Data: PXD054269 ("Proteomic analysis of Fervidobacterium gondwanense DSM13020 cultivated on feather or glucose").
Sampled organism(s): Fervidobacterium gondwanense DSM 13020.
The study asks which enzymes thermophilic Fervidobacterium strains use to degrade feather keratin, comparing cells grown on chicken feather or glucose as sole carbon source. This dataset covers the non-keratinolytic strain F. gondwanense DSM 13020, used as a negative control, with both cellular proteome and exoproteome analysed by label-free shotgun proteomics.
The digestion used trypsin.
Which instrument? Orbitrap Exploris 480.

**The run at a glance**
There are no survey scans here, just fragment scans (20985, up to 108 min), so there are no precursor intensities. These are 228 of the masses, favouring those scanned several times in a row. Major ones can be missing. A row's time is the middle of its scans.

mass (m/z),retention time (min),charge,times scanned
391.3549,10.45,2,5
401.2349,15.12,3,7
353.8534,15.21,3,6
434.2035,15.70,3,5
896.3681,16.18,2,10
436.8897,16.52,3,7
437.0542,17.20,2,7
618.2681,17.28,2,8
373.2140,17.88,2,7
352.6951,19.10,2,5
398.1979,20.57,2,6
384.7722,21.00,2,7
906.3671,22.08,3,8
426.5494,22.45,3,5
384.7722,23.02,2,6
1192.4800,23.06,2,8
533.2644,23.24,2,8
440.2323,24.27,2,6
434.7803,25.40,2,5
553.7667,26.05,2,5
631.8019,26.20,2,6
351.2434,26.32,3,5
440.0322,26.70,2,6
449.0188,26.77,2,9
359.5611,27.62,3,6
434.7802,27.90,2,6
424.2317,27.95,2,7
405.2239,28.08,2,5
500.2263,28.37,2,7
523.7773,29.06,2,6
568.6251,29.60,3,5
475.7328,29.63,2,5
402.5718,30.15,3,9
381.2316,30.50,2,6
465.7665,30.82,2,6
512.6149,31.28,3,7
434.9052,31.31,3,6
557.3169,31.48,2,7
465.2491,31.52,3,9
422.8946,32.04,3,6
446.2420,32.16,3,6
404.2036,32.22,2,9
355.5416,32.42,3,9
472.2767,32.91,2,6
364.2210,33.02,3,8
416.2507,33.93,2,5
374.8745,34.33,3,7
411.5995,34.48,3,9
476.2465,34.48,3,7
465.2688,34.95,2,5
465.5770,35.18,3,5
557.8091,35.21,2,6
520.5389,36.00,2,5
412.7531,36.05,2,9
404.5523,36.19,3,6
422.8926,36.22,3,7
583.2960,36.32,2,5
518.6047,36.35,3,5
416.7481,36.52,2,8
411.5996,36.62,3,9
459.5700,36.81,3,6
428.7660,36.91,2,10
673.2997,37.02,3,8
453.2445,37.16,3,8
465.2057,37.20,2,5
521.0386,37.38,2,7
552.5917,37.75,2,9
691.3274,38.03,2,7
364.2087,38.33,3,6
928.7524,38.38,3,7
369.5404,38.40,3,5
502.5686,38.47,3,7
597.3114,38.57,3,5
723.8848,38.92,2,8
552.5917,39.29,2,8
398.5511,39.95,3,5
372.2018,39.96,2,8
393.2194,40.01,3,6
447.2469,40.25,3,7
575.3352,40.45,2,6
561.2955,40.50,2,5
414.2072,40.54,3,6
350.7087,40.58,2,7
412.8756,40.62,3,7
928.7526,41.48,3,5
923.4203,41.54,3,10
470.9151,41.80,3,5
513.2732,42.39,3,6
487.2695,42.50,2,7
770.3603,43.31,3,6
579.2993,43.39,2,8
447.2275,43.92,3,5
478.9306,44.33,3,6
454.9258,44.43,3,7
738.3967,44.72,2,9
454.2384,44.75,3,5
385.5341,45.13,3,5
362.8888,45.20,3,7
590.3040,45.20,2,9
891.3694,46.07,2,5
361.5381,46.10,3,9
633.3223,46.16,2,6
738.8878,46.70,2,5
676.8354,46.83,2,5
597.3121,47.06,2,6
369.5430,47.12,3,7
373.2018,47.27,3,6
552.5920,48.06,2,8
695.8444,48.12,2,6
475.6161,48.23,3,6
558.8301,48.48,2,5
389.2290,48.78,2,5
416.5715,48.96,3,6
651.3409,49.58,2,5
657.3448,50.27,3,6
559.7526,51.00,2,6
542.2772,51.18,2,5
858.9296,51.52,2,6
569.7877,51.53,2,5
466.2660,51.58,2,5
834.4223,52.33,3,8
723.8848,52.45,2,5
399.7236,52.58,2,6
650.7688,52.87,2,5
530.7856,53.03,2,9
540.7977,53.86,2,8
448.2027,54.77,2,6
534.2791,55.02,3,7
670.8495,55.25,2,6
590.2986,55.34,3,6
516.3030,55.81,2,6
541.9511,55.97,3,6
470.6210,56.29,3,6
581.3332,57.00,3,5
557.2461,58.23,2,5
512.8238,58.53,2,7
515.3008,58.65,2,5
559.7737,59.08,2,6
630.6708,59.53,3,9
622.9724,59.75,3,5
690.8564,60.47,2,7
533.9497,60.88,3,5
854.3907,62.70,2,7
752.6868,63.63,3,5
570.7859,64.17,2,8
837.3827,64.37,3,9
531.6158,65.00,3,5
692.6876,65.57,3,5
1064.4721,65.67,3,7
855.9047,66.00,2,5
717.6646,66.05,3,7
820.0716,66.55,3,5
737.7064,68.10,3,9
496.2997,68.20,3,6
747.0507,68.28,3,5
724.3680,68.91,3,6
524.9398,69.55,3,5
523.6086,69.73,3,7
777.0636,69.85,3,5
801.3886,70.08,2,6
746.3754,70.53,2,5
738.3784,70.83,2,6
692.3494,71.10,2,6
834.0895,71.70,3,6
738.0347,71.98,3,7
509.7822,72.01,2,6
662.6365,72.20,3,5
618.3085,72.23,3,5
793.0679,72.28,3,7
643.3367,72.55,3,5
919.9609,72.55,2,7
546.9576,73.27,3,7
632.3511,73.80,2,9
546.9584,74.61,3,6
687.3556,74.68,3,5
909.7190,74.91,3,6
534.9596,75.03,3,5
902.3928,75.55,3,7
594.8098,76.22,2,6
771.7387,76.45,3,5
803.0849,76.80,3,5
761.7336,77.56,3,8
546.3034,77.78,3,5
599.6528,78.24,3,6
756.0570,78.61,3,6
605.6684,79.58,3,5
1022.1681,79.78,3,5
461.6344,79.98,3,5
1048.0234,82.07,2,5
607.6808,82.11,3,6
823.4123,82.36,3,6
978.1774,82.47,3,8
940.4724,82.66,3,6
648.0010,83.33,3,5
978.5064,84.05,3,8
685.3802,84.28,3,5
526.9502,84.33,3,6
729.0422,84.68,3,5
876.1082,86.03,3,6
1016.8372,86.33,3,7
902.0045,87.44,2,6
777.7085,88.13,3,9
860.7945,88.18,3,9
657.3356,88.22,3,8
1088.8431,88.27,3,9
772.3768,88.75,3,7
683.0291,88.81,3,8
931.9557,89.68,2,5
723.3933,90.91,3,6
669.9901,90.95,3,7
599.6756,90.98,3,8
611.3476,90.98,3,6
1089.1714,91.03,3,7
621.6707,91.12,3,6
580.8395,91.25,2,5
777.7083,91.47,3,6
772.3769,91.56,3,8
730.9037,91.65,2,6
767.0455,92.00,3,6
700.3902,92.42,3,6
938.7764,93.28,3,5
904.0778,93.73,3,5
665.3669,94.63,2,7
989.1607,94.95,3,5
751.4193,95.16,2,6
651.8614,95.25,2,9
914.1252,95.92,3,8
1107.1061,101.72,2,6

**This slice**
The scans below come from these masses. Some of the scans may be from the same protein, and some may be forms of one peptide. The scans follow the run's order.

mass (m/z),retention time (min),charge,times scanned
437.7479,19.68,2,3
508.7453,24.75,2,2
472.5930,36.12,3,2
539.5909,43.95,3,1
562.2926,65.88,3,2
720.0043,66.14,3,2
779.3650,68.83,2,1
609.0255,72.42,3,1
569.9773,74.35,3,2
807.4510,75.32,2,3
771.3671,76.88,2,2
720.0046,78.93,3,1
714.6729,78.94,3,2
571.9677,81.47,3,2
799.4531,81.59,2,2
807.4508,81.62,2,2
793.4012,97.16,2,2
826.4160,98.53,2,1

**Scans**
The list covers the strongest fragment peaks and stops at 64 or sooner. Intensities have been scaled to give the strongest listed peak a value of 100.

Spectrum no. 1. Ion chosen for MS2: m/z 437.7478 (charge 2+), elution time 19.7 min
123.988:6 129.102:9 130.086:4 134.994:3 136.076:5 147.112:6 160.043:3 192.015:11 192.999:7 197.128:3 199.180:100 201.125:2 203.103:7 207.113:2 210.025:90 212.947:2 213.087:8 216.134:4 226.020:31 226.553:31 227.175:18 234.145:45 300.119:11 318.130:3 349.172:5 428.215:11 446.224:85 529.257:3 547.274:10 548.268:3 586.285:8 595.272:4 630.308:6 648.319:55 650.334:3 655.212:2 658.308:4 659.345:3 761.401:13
Hits:
* IITTPDSK 0.99
From: Acetate kinase (ackA, A0A1M7TBT8)
Peak identities:
123.988 6 ?
129.102 9 y1-H2O+
130.086 4 y1-NH3+
134.994 3 ?
136.076 5 ?
147.112 6 y1+
160.043 3 ?
192.015 11 ?
192.999 7 ?
197.128 3 ?
199.180 100 a2+
201.125 2 ?
203.103 7 int TT
207.113 2 ?
210.025 90 ?
212.947 2 ?
213.087 8 int PD
216.134 4 y2-H2O+
226.020 31 ?
226.553 31 ?
227.175 18 b2+
234.145 45 y2+
300.119 11 int PDS
318.130 3 ?
349.172 5 y3+
428.215 11 y4-H2O+
446.224 85 y4+
529.257 3 y5-H2O+
547.274 10 y5+
548.268 3 ?
586.285 8 ?
595.272 4 ?
630.308 6 y6-H2O+
648.319 55 y6+
650.334 3 ?
655.212 2 ?
658.308 4 ?
659.345 3 ?
761.401 13 y7+

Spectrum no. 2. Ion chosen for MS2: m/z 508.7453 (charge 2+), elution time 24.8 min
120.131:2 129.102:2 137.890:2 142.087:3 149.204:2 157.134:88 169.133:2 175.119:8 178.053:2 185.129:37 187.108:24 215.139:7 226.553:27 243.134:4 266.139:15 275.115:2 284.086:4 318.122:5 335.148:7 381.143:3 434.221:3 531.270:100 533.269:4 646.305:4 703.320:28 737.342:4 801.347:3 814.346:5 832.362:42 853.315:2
Hits:
* ALEGDPVC[Carbamidomethyl]R 0.99
From: Acetate kinase (ackA, A0A1M7TBT8)
Peak identities:
120.131 2 ?
129.102 2 ?
137.890 2 ?
142.087 3 ?
149.204 2 ?
157.134 88 a2+
169.133 2 ?
175.119 8 y1+
178.053 2 ?
185.129 37 b2+
187.108 24 ?
215.139 7 int LE-CO
226.553 27 ?
243.134 4 int LE
266.139 15 y4++
275.115 2 ?
284.086 4 ?
318.122 5 y2-NH3+
335.148 7 y2+
381.143 3 ?
434.221 3 y3+
531.270 100 y4+
533.269 4 ?
646.305 4 y5+
703.320 28 y6+
737.342 4 ?
801.347 3 ?
814.346 5 y7-H2O+
832.362 42 y7+
853.315 2 ?

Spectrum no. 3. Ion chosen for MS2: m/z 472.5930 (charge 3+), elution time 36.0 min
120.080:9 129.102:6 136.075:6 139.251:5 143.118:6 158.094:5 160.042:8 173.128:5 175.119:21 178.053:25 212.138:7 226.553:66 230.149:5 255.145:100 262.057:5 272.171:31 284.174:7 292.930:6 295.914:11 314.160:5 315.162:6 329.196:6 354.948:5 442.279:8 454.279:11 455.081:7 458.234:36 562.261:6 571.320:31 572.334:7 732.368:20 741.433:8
Hits:
* RTAEILGLDYHK 0.99
From: Acetate kinase (ackA, A0A1M7TBT8)
Peak identities:
120.080 9 ?
129.102 6 y1-H2O+
136.075 6 immonium Y
139.251 5 ?
143.118 6 ?
158.094 5 ?
160.042 8 ?
173.128 5 ?
175.119 21 ?
178.053 25 ?
212.138 7 ?
226.553 66 ?
230.149 5 ?
255.145 100 ?
262.057 5 ?
272.171 31 ?
284.174 7 y2+
292.930 6 ?
295.914 11 ?
314.160 5 ?
315.162 6 ?
329.196 6 b3+
354.948 5 ?
442.279 8 ?
454.279 11 ?
455.081 7 ?
458.234 36 b4+
562.261 6 y4+
571.320 31 b5+
572.334 7 ?
732.368 20 y6+
741.433 8 b7+

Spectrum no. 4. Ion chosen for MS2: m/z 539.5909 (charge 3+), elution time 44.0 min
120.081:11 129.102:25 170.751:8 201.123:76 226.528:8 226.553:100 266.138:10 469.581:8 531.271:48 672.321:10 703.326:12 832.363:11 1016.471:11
Relative to scan 2, the neutral mass is about 600.27 Da heavier. Shared peaks include that scan's y4+, y4++, y6+ and y7+.
Hits:
* DIEDKALEGDPVC[Carbamidomethyl]R 0.90
From: Acetate kinase (ackA, A0A1M7TBT8)
Peak identities:
120.081 11 ?
129.102 25 ?
170.751 8 ?
201.123 76 a2+
226.528 8 ?
226.553 100 ?
266.138 10 y4++
469.581 8 ?
531.271 48 y4+
672.321 10 b6+
703.326 12 y6+
832.363 11 y7+
1016.471 11 y9+

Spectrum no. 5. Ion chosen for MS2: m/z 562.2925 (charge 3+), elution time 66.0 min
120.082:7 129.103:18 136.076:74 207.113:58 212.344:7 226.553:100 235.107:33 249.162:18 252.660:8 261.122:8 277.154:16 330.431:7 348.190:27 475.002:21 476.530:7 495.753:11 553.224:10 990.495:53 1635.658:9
Hits:
* AYLYAIPYEYYKK 0.90
From: Acetate kinase (ackA, A0A1M7TBT8)
Peak identities:
120.082 7 ?
129.103 18 y1-H2O+
136.076 74 immonium Y
207.113 58 a2+
212.344 7 ?
226.553 100 ?
235.107 33 b2+
249.162 18 int YL-CO
252.660 8 ?
261.122 8 int PY
277.154 16 int YL
330.431 7 ?
348.190 27 b3+
475.002 21 ?
476.530 7 ?
495.753 11 y7++
553.224 10 ?
990.495 53 y7+
1635.658 9 ?

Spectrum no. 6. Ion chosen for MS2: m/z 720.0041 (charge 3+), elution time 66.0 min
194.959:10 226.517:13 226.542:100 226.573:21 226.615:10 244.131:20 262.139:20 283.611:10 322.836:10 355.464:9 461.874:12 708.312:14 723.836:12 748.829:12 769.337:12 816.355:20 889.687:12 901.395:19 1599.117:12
Hits:
* SGVLGLTDGFSSDM[Oxidation]RDIEDK 0.90
From: Acetate kinase (ackA, A0A1M7TBT8)
Peak identities:
194.959 10 ?
226.517 13 ?
226.542 100 ?
226.573 21 ?
226.615 10 ?
244.131 20 b3+
262.139 20 y2+
283.611 10 ?
322.836 10 ?
355.464 9 ?
461.874 12 ?
708.312 14 y12++
723.836 12 ?
748.829 12 ?
769.337 12 ?
816.355 20 y14++
889.687 12 ?
901.395 19 y16++
1599.117 12 ?

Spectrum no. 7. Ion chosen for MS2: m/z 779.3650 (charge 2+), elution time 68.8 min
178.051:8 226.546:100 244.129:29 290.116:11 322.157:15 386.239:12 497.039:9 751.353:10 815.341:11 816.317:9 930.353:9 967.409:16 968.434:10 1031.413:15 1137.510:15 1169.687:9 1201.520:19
Hits:
* SGVLGLTDGFSSDM[Oxidation]R 0.90
From: Acetate kinase (ackA, A0A1M7TBT8)
Peak identities:
178.051 8 ?
226.546 100 ?
244.129 29 b3+
290.116 11 ?
322.157 15 y2+
386.239 12 ?
497.039 9 ?
751.353 10 ?
815.341 11 y7+
816.317 9 ?
930.353 9 y8+
967.409 16 y9-CH4SO+
968.434 10 ?
1031.413 15 y9+
1137.510 15 ?
1169.687 9 ?
1201.520 19 y11+

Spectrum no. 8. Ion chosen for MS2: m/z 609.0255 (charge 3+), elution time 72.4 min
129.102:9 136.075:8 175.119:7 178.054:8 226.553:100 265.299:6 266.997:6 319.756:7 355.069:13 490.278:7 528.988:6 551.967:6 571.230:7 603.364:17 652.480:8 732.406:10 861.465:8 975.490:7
Hits:
* VKVLLVPTNEELMIAR 0.90
From: Acetate kinase (ackA, A0A1M7TBT8)
Peak identities:
129.102 9 ?
136.075 8 ?
175.119 7 y1+
178.054 8 ?
226.553 100 ?
265.299 6 ?
266.997 6 ?
319.756 7 ?
355.069 13 ?
490.278 7 y4+
528.988 6 ?
551.967 6 ?
571.230 7 ?
603.364 17 y5+
652.480 8 b6+
732.406 10 y6+
861.465 8 ?
975.490 7 y8+

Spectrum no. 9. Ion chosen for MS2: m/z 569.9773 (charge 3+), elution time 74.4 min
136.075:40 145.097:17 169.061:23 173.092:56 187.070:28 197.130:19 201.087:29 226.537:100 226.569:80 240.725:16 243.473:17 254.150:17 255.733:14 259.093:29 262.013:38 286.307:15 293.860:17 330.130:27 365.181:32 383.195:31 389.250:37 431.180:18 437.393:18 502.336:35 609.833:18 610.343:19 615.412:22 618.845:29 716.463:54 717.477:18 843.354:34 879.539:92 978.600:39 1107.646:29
Hits:
* EGLTAEEVYTILNKK 0.99
From: Acetate kinase (ackA, A0A1M7TBT8)
Peak identities:
136.075 40 immonium Y
145.097 17 int TA-CO
169.061 23 b2-H2O+
173.092 56 int TA
187.070 28 b2+
197.130 19 ?
201.087 29 int AE
226.537 100 ?
226.569 80 ?
240.725 16 ?
243.473 17 ?
254.150 17 ?
255.733 14 ?
259.093 29 int EE
262.013 38 ?
286.307 15 ?
293.860 17 ?
330.130 27 int AEE
365.181 32 ?
383.195 31 b4-H2O+
389.250 37 y3+
431.180 18 int TAEE
437.393 18 ?
502.336 35 y4+
609.833 18 y10-H2O++
610.343 19 y10-NH3++
615.412 22 y5+
618.845 29 y10++
716.463 54 y6+
717.477 18 ?
843.354 34 ?
879.539 92 y7+
978.600 39 y8+
1107.646 29 y9+

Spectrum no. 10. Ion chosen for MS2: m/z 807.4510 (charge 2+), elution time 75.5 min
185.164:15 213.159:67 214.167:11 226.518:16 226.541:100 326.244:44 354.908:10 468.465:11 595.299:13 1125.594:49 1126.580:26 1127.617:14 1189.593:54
Hits:
* VLLVPTNEELM[Oxidation]IAR 0.60
From: Acetate kinase (ackA, A0A1M7TBT8), if the peptide is right
Peak identities:
185.164 15 a2+
213.159 67 b2+
214.167 11 ?
226.518 16 ?
226.541 100 ?
326.244 44 b3+
354.908 10 ?
468.465 11 ?
595.299 13 y10++
1125.594 49 y10-CH4SO+
1126.580 26 ?
1127.617 14 ?
1189.593 54 y10+

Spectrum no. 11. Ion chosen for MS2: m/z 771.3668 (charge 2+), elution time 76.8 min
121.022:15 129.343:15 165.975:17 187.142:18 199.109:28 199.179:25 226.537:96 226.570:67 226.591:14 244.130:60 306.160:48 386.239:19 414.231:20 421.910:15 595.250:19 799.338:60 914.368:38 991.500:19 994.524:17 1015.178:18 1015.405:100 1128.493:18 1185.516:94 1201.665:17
Relative to scan 7, the neutral mass is about 16.00 Da lighter. Recurring here: that scan's b3+. Shifted by that mass: that scan's y2+ to 306.160, y7+ to 799.338, y8+ to 914.368, y9+ to 1015.405, y11+ to 1185.516.
Hits:
* SGVLGLTDGFSSDMR 0.99
From: Acetate kinase (ackA, A0A1M7TBT8)
Peak identities:
121.022 15 ?
129.343 15 ?
165.975 17 ?
187.142 18 ?
199.109 28 ?
199.179 25 ?
226.537 96 ?
226.570 67 ?
226.591 14 ?
244.130 60 b3+
306.160 48 y2+
386.239 19 a5+
414.231 20 b5+
421.910 15 ?
595.250 19 y5+
799.338 60 y7+
914.368 38 y8+
991.500 19 ?
994.524 17 ?
1015.178 18 ?
1015.405 100 y9+
1128.493 18 y10+
1185.516 94 y11+
1201.665 17 ?

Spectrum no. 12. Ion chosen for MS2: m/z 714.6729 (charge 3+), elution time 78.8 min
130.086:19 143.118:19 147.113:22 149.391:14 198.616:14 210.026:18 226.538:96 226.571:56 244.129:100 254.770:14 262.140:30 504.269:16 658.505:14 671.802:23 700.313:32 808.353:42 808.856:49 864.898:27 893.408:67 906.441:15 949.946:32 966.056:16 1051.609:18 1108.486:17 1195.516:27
Compared with scan 6, the neutral mass is about 15.99 Da lighter. Recurring here: scan 6's b3+ and y2+. Shifted by that mass, divided by the ion's charge: that scan's y12++ to 700.313, y14++ to 808.353, y16++ to 893.408.
Hits:
* SGVLGLTDGFSSDMRDIEDK 0.99
From: Acetate kinase (ackA, A0A1M7TBT8)
Peak identities:
130.086 19 y1-NH3+
143.118 19 ?
147.113 22 y1+
149.391 14 ?
198.616 14 ?
210.026 18 ?
226.538 96 ?
226.571 56 ?
244.129 100 b3+
254.770 14 ?
262.140 30 y2+
504.269 16 y4+
658.505 14 ?
671.802 23 y11++
700.313 32 y12++
808.353 42 y14++
808.856 49 y14++ iso1
864.898 27 y15++
893.408 67 y16++
906.441 15 y7+
949.946 32 y17++
966.056 16 ?
1051.609 18 ?
1108.486 17 y9+
1195.516 27 y10+

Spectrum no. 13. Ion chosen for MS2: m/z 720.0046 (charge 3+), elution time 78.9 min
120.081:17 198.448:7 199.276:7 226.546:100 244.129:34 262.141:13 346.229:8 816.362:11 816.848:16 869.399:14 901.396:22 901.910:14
The same precursor as scan 6, but 13 min later. Shared peaks include scan 6's b3+, y2+, y14++ and y16++.
Hits:
* SGVLGLTDGFSSDM[Oxidation]RDIEDK 0.60
From: Acetate kinase (ackA, A0A1M7TBT8), if the peptide is right
Peak identities:
120.081 17 immonium F
198.448 7 ?
199.276 7 ?
226.546 100 ?
244.129 34 b3+
262.141 13 y2+
346.229 8 ?
816.362 11 y14++
816.848 16 ?
869.399 14 y16-CH4SO++
901.396 22 y16++
901.910 14 ?

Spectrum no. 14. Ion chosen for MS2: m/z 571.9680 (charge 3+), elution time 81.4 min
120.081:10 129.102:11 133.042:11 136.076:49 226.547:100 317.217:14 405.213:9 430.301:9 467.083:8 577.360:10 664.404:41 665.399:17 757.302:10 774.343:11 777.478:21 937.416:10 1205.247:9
Hits:
* KEIC[Carbamidomethyl]ENYLSFLGIK 0.90
From: Acetate kinase (ackA, A0A1M7TBT8)
Peak identities:
120.081 10 immonium F
129.102 11 y1-H2O+
133.042 11 immonium C(cam)
136.076 49 immonium Y
226.547 100 ?
317.217 14 y3+
405.213 9 int SFLG
430.301 9 y4+
467.083 8 ?
577.360 10 y5+
664.404 41 y6+
665.399 17 ?
757.302 10 ?
774.343 11 b6+
777.478 21 y7+
937.416 10 b7+
1205.247 9 ?

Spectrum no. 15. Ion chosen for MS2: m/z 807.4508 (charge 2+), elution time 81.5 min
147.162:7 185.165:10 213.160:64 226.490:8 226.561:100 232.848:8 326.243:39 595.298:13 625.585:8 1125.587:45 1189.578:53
Hits:
* VLLVPTNEELM[Oxidation]IAR 0.60
From: Acetate kinase (ackA, A0A1M7TBT8), if the peptide is right
Peak identities:
147.162 7 ?
185.165 10 a2+
213.160 64 b2+
226.490 8 ?
226.561 100 ?
232.848 8 ?
326.243 39 b3+
595.298 13 y10++
625.585 8 ?
1125.587 45 y10-CH4SO+
1189.578 53 y10+

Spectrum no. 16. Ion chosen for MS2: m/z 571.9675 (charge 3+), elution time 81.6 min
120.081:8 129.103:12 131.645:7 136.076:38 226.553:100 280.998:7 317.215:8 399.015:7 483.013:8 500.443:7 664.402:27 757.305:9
Hits:
* KEIC[Carbamidomethyl]ENYLSFLGIK 0.60
From: Acetate kinase (ackA, A0A1M7TBT8), if the peptide is right
Peak identities:
120.081 8 immonium F
129.103 12 y1-H2O+
131.645 7 ?
136.076 38 immonium Y
226.553 100 ?
280.998 7 ?
317.215 8 y3+
399.015 7 ?
483.013 8 ?
500.443 7 ?
664.402 27 y6+
757.305 9 b6-NH3+

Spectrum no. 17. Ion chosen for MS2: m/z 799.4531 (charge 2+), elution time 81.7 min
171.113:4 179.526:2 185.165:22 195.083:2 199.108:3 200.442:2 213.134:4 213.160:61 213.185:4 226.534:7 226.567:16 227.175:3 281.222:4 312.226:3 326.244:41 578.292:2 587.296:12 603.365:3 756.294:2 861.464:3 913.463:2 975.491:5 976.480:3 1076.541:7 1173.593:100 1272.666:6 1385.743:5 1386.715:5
Hits:
* VLLVPTNEELMIAR 0.99
From: Acetate kinase (ackA, A0A1M7TBT8)
Peak identities:
171.113 4 int PT-CO
179.526 2 ?
185.165 22 a2+
195.083 2 ?
199.108 3 int PT
200.442 2 ?
213.134 4 ?
213.160 61 b2+
213.185 4 ?
226.534 7 ?
226.567 16 ?
227.175 3 int LL
281.222 4 ?
312.226 3 ?
326.244 41 b3+
578.292 2 y10-H2O++
587.296 12 y10++
603.365 3 y5+
756.294 2 ?
861.464 3 ?
913.463 2 ?
975.491 5 y8+
976.480 3 ?
1076.541 7 y9+
1173.593 100 y10+
1272.666 6 y11+
1385.743 5 y12+
1386.715 5 ?

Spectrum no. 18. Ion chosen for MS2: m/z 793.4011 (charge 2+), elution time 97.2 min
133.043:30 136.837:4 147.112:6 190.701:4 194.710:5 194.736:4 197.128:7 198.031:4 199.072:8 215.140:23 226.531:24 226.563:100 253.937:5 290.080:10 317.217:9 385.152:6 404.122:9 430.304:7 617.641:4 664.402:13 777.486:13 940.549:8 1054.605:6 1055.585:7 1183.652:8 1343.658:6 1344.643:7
Compared with scan 14, this peptide measures about 128.09 Da lighter. The peaks in common include scan 14's y3+, y4+, y6+ and y7+.
Hits:
* EIC[Carbamidomethyl]ENYLSFLGIK 0.99
From: Acetate kinase (ackA, A0A1M7TBT8)
Peak identities:
133.043 30 immonium C(cam)
136.837 4 ?
147.112 6 y1+
190.701 4 ?
194.710 5 ?
194.736 4 ?
197.128 7 ?
198.031 4 ?
199.072 8 ?
215.140 23 a2+
226.531 24 ?
226.563 100 ?
253.937 5 ?
290.080 10 ?
317.217 9 y3+
385.152 6 b3-H2O+
404.122 9 int C[Carbamidomethyl]EN
430.304 7 y4+
617.641 4 ?
664.402 13 y6+
777.486 13 y7+
940.549 8 y8+
1054.605 6 y9+
1055.585 7 ?
1183.652 8 ?
1343.658 6 y11+
1344.643 7 ?

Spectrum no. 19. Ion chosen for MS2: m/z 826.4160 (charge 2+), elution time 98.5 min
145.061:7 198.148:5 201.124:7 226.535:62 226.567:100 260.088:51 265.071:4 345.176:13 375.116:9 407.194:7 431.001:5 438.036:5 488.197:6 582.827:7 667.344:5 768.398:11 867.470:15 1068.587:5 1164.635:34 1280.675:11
Hits:
* SGDIDPSIVTFLMEK 0.99
From: Acetate kinase (ackA, A0A1M7TBT8)
Peak identities:
145.061 7 b2+
198.148 5 ?
201.124 7 ?
226.535 62 ?
226.567 100 ?
260.088 51 b3+
265.071 4 ?
345.176 13 ?
375.116 9 ?
407.194 7 y3+
431.001 5 ?
438.036 5 ?
488.197 6 b5+
582.827 7 y10++
667.344 5 y5+
768.398 11 y6+
867.470 15 y7+
1068.587 5 ?
1164.635 34 y10+
1280.675 11 ?

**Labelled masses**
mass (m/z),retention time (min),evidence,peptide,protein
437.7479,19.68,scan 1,IITTPDSK,ackA
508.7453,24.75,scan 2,ALEGDPVC[Carbamidomethyl]R,ackA
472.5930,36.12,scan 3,RTAEILGLDYHK,ackA
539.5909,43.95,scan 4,DIEDKALEGDPVC[Carbamidomethyl]R,ackA
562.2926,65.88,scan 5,AYLYAIPYEYYKK,ackA
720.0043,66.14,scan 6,SGVLGLTDGFSSDM[Oxidation]RDIEDK,ackA
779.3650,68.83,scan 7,SGVLGLTDGFSSDM[Oxidation]R,ackA
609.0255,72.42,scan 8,VKVLLVPTNEELMIAR,ackA
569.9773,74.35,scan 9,EGLTAEEVYTILNKK,ackA
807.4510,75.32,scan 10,VLLVPTNEELM[Oxidation]IAR (uncertain),"ackA, if the peptide is right"
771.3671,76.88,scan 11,SGVLGLTDGFSSDMR,ackA
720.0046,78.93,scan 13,SGVLGLTDGFSSDM[Oxidation]RDIEDK (uncertain),"ackA, if the peptide is right"
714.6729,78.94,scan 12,SGVLGLTDGFSSDMRDIEDK,ackA
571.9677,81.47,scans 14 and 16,KEIC[Carbamidomethyl]ENYLSFLGIK,ackA
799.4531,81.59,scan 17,VLLVPTNEELMIAR,ackA
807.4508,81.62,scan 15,VLLVPTNEELM[Oxidation]IAR (uncertain),"ackA, if the peptide is right"
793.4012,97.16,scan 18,EIC[Carbamidomethyl]ENYLSFLGIK,ackA
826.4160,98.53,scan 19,SGDIDPSIVTFLMEK,ackA

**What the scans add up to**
- Scans 1, 2, 3, 4, 5, 6, 7, 8, 9, 11, 12, 14, 17, 18 and 19: 13 peptides of Acetate kinase (ackA, A0A1M7TBT8). These scans cover residues 158-170, 189-200, 241-299, 341-354 and 368-391 of its 406 residues. Scans 10, 13, 15 and 16 may belong here too.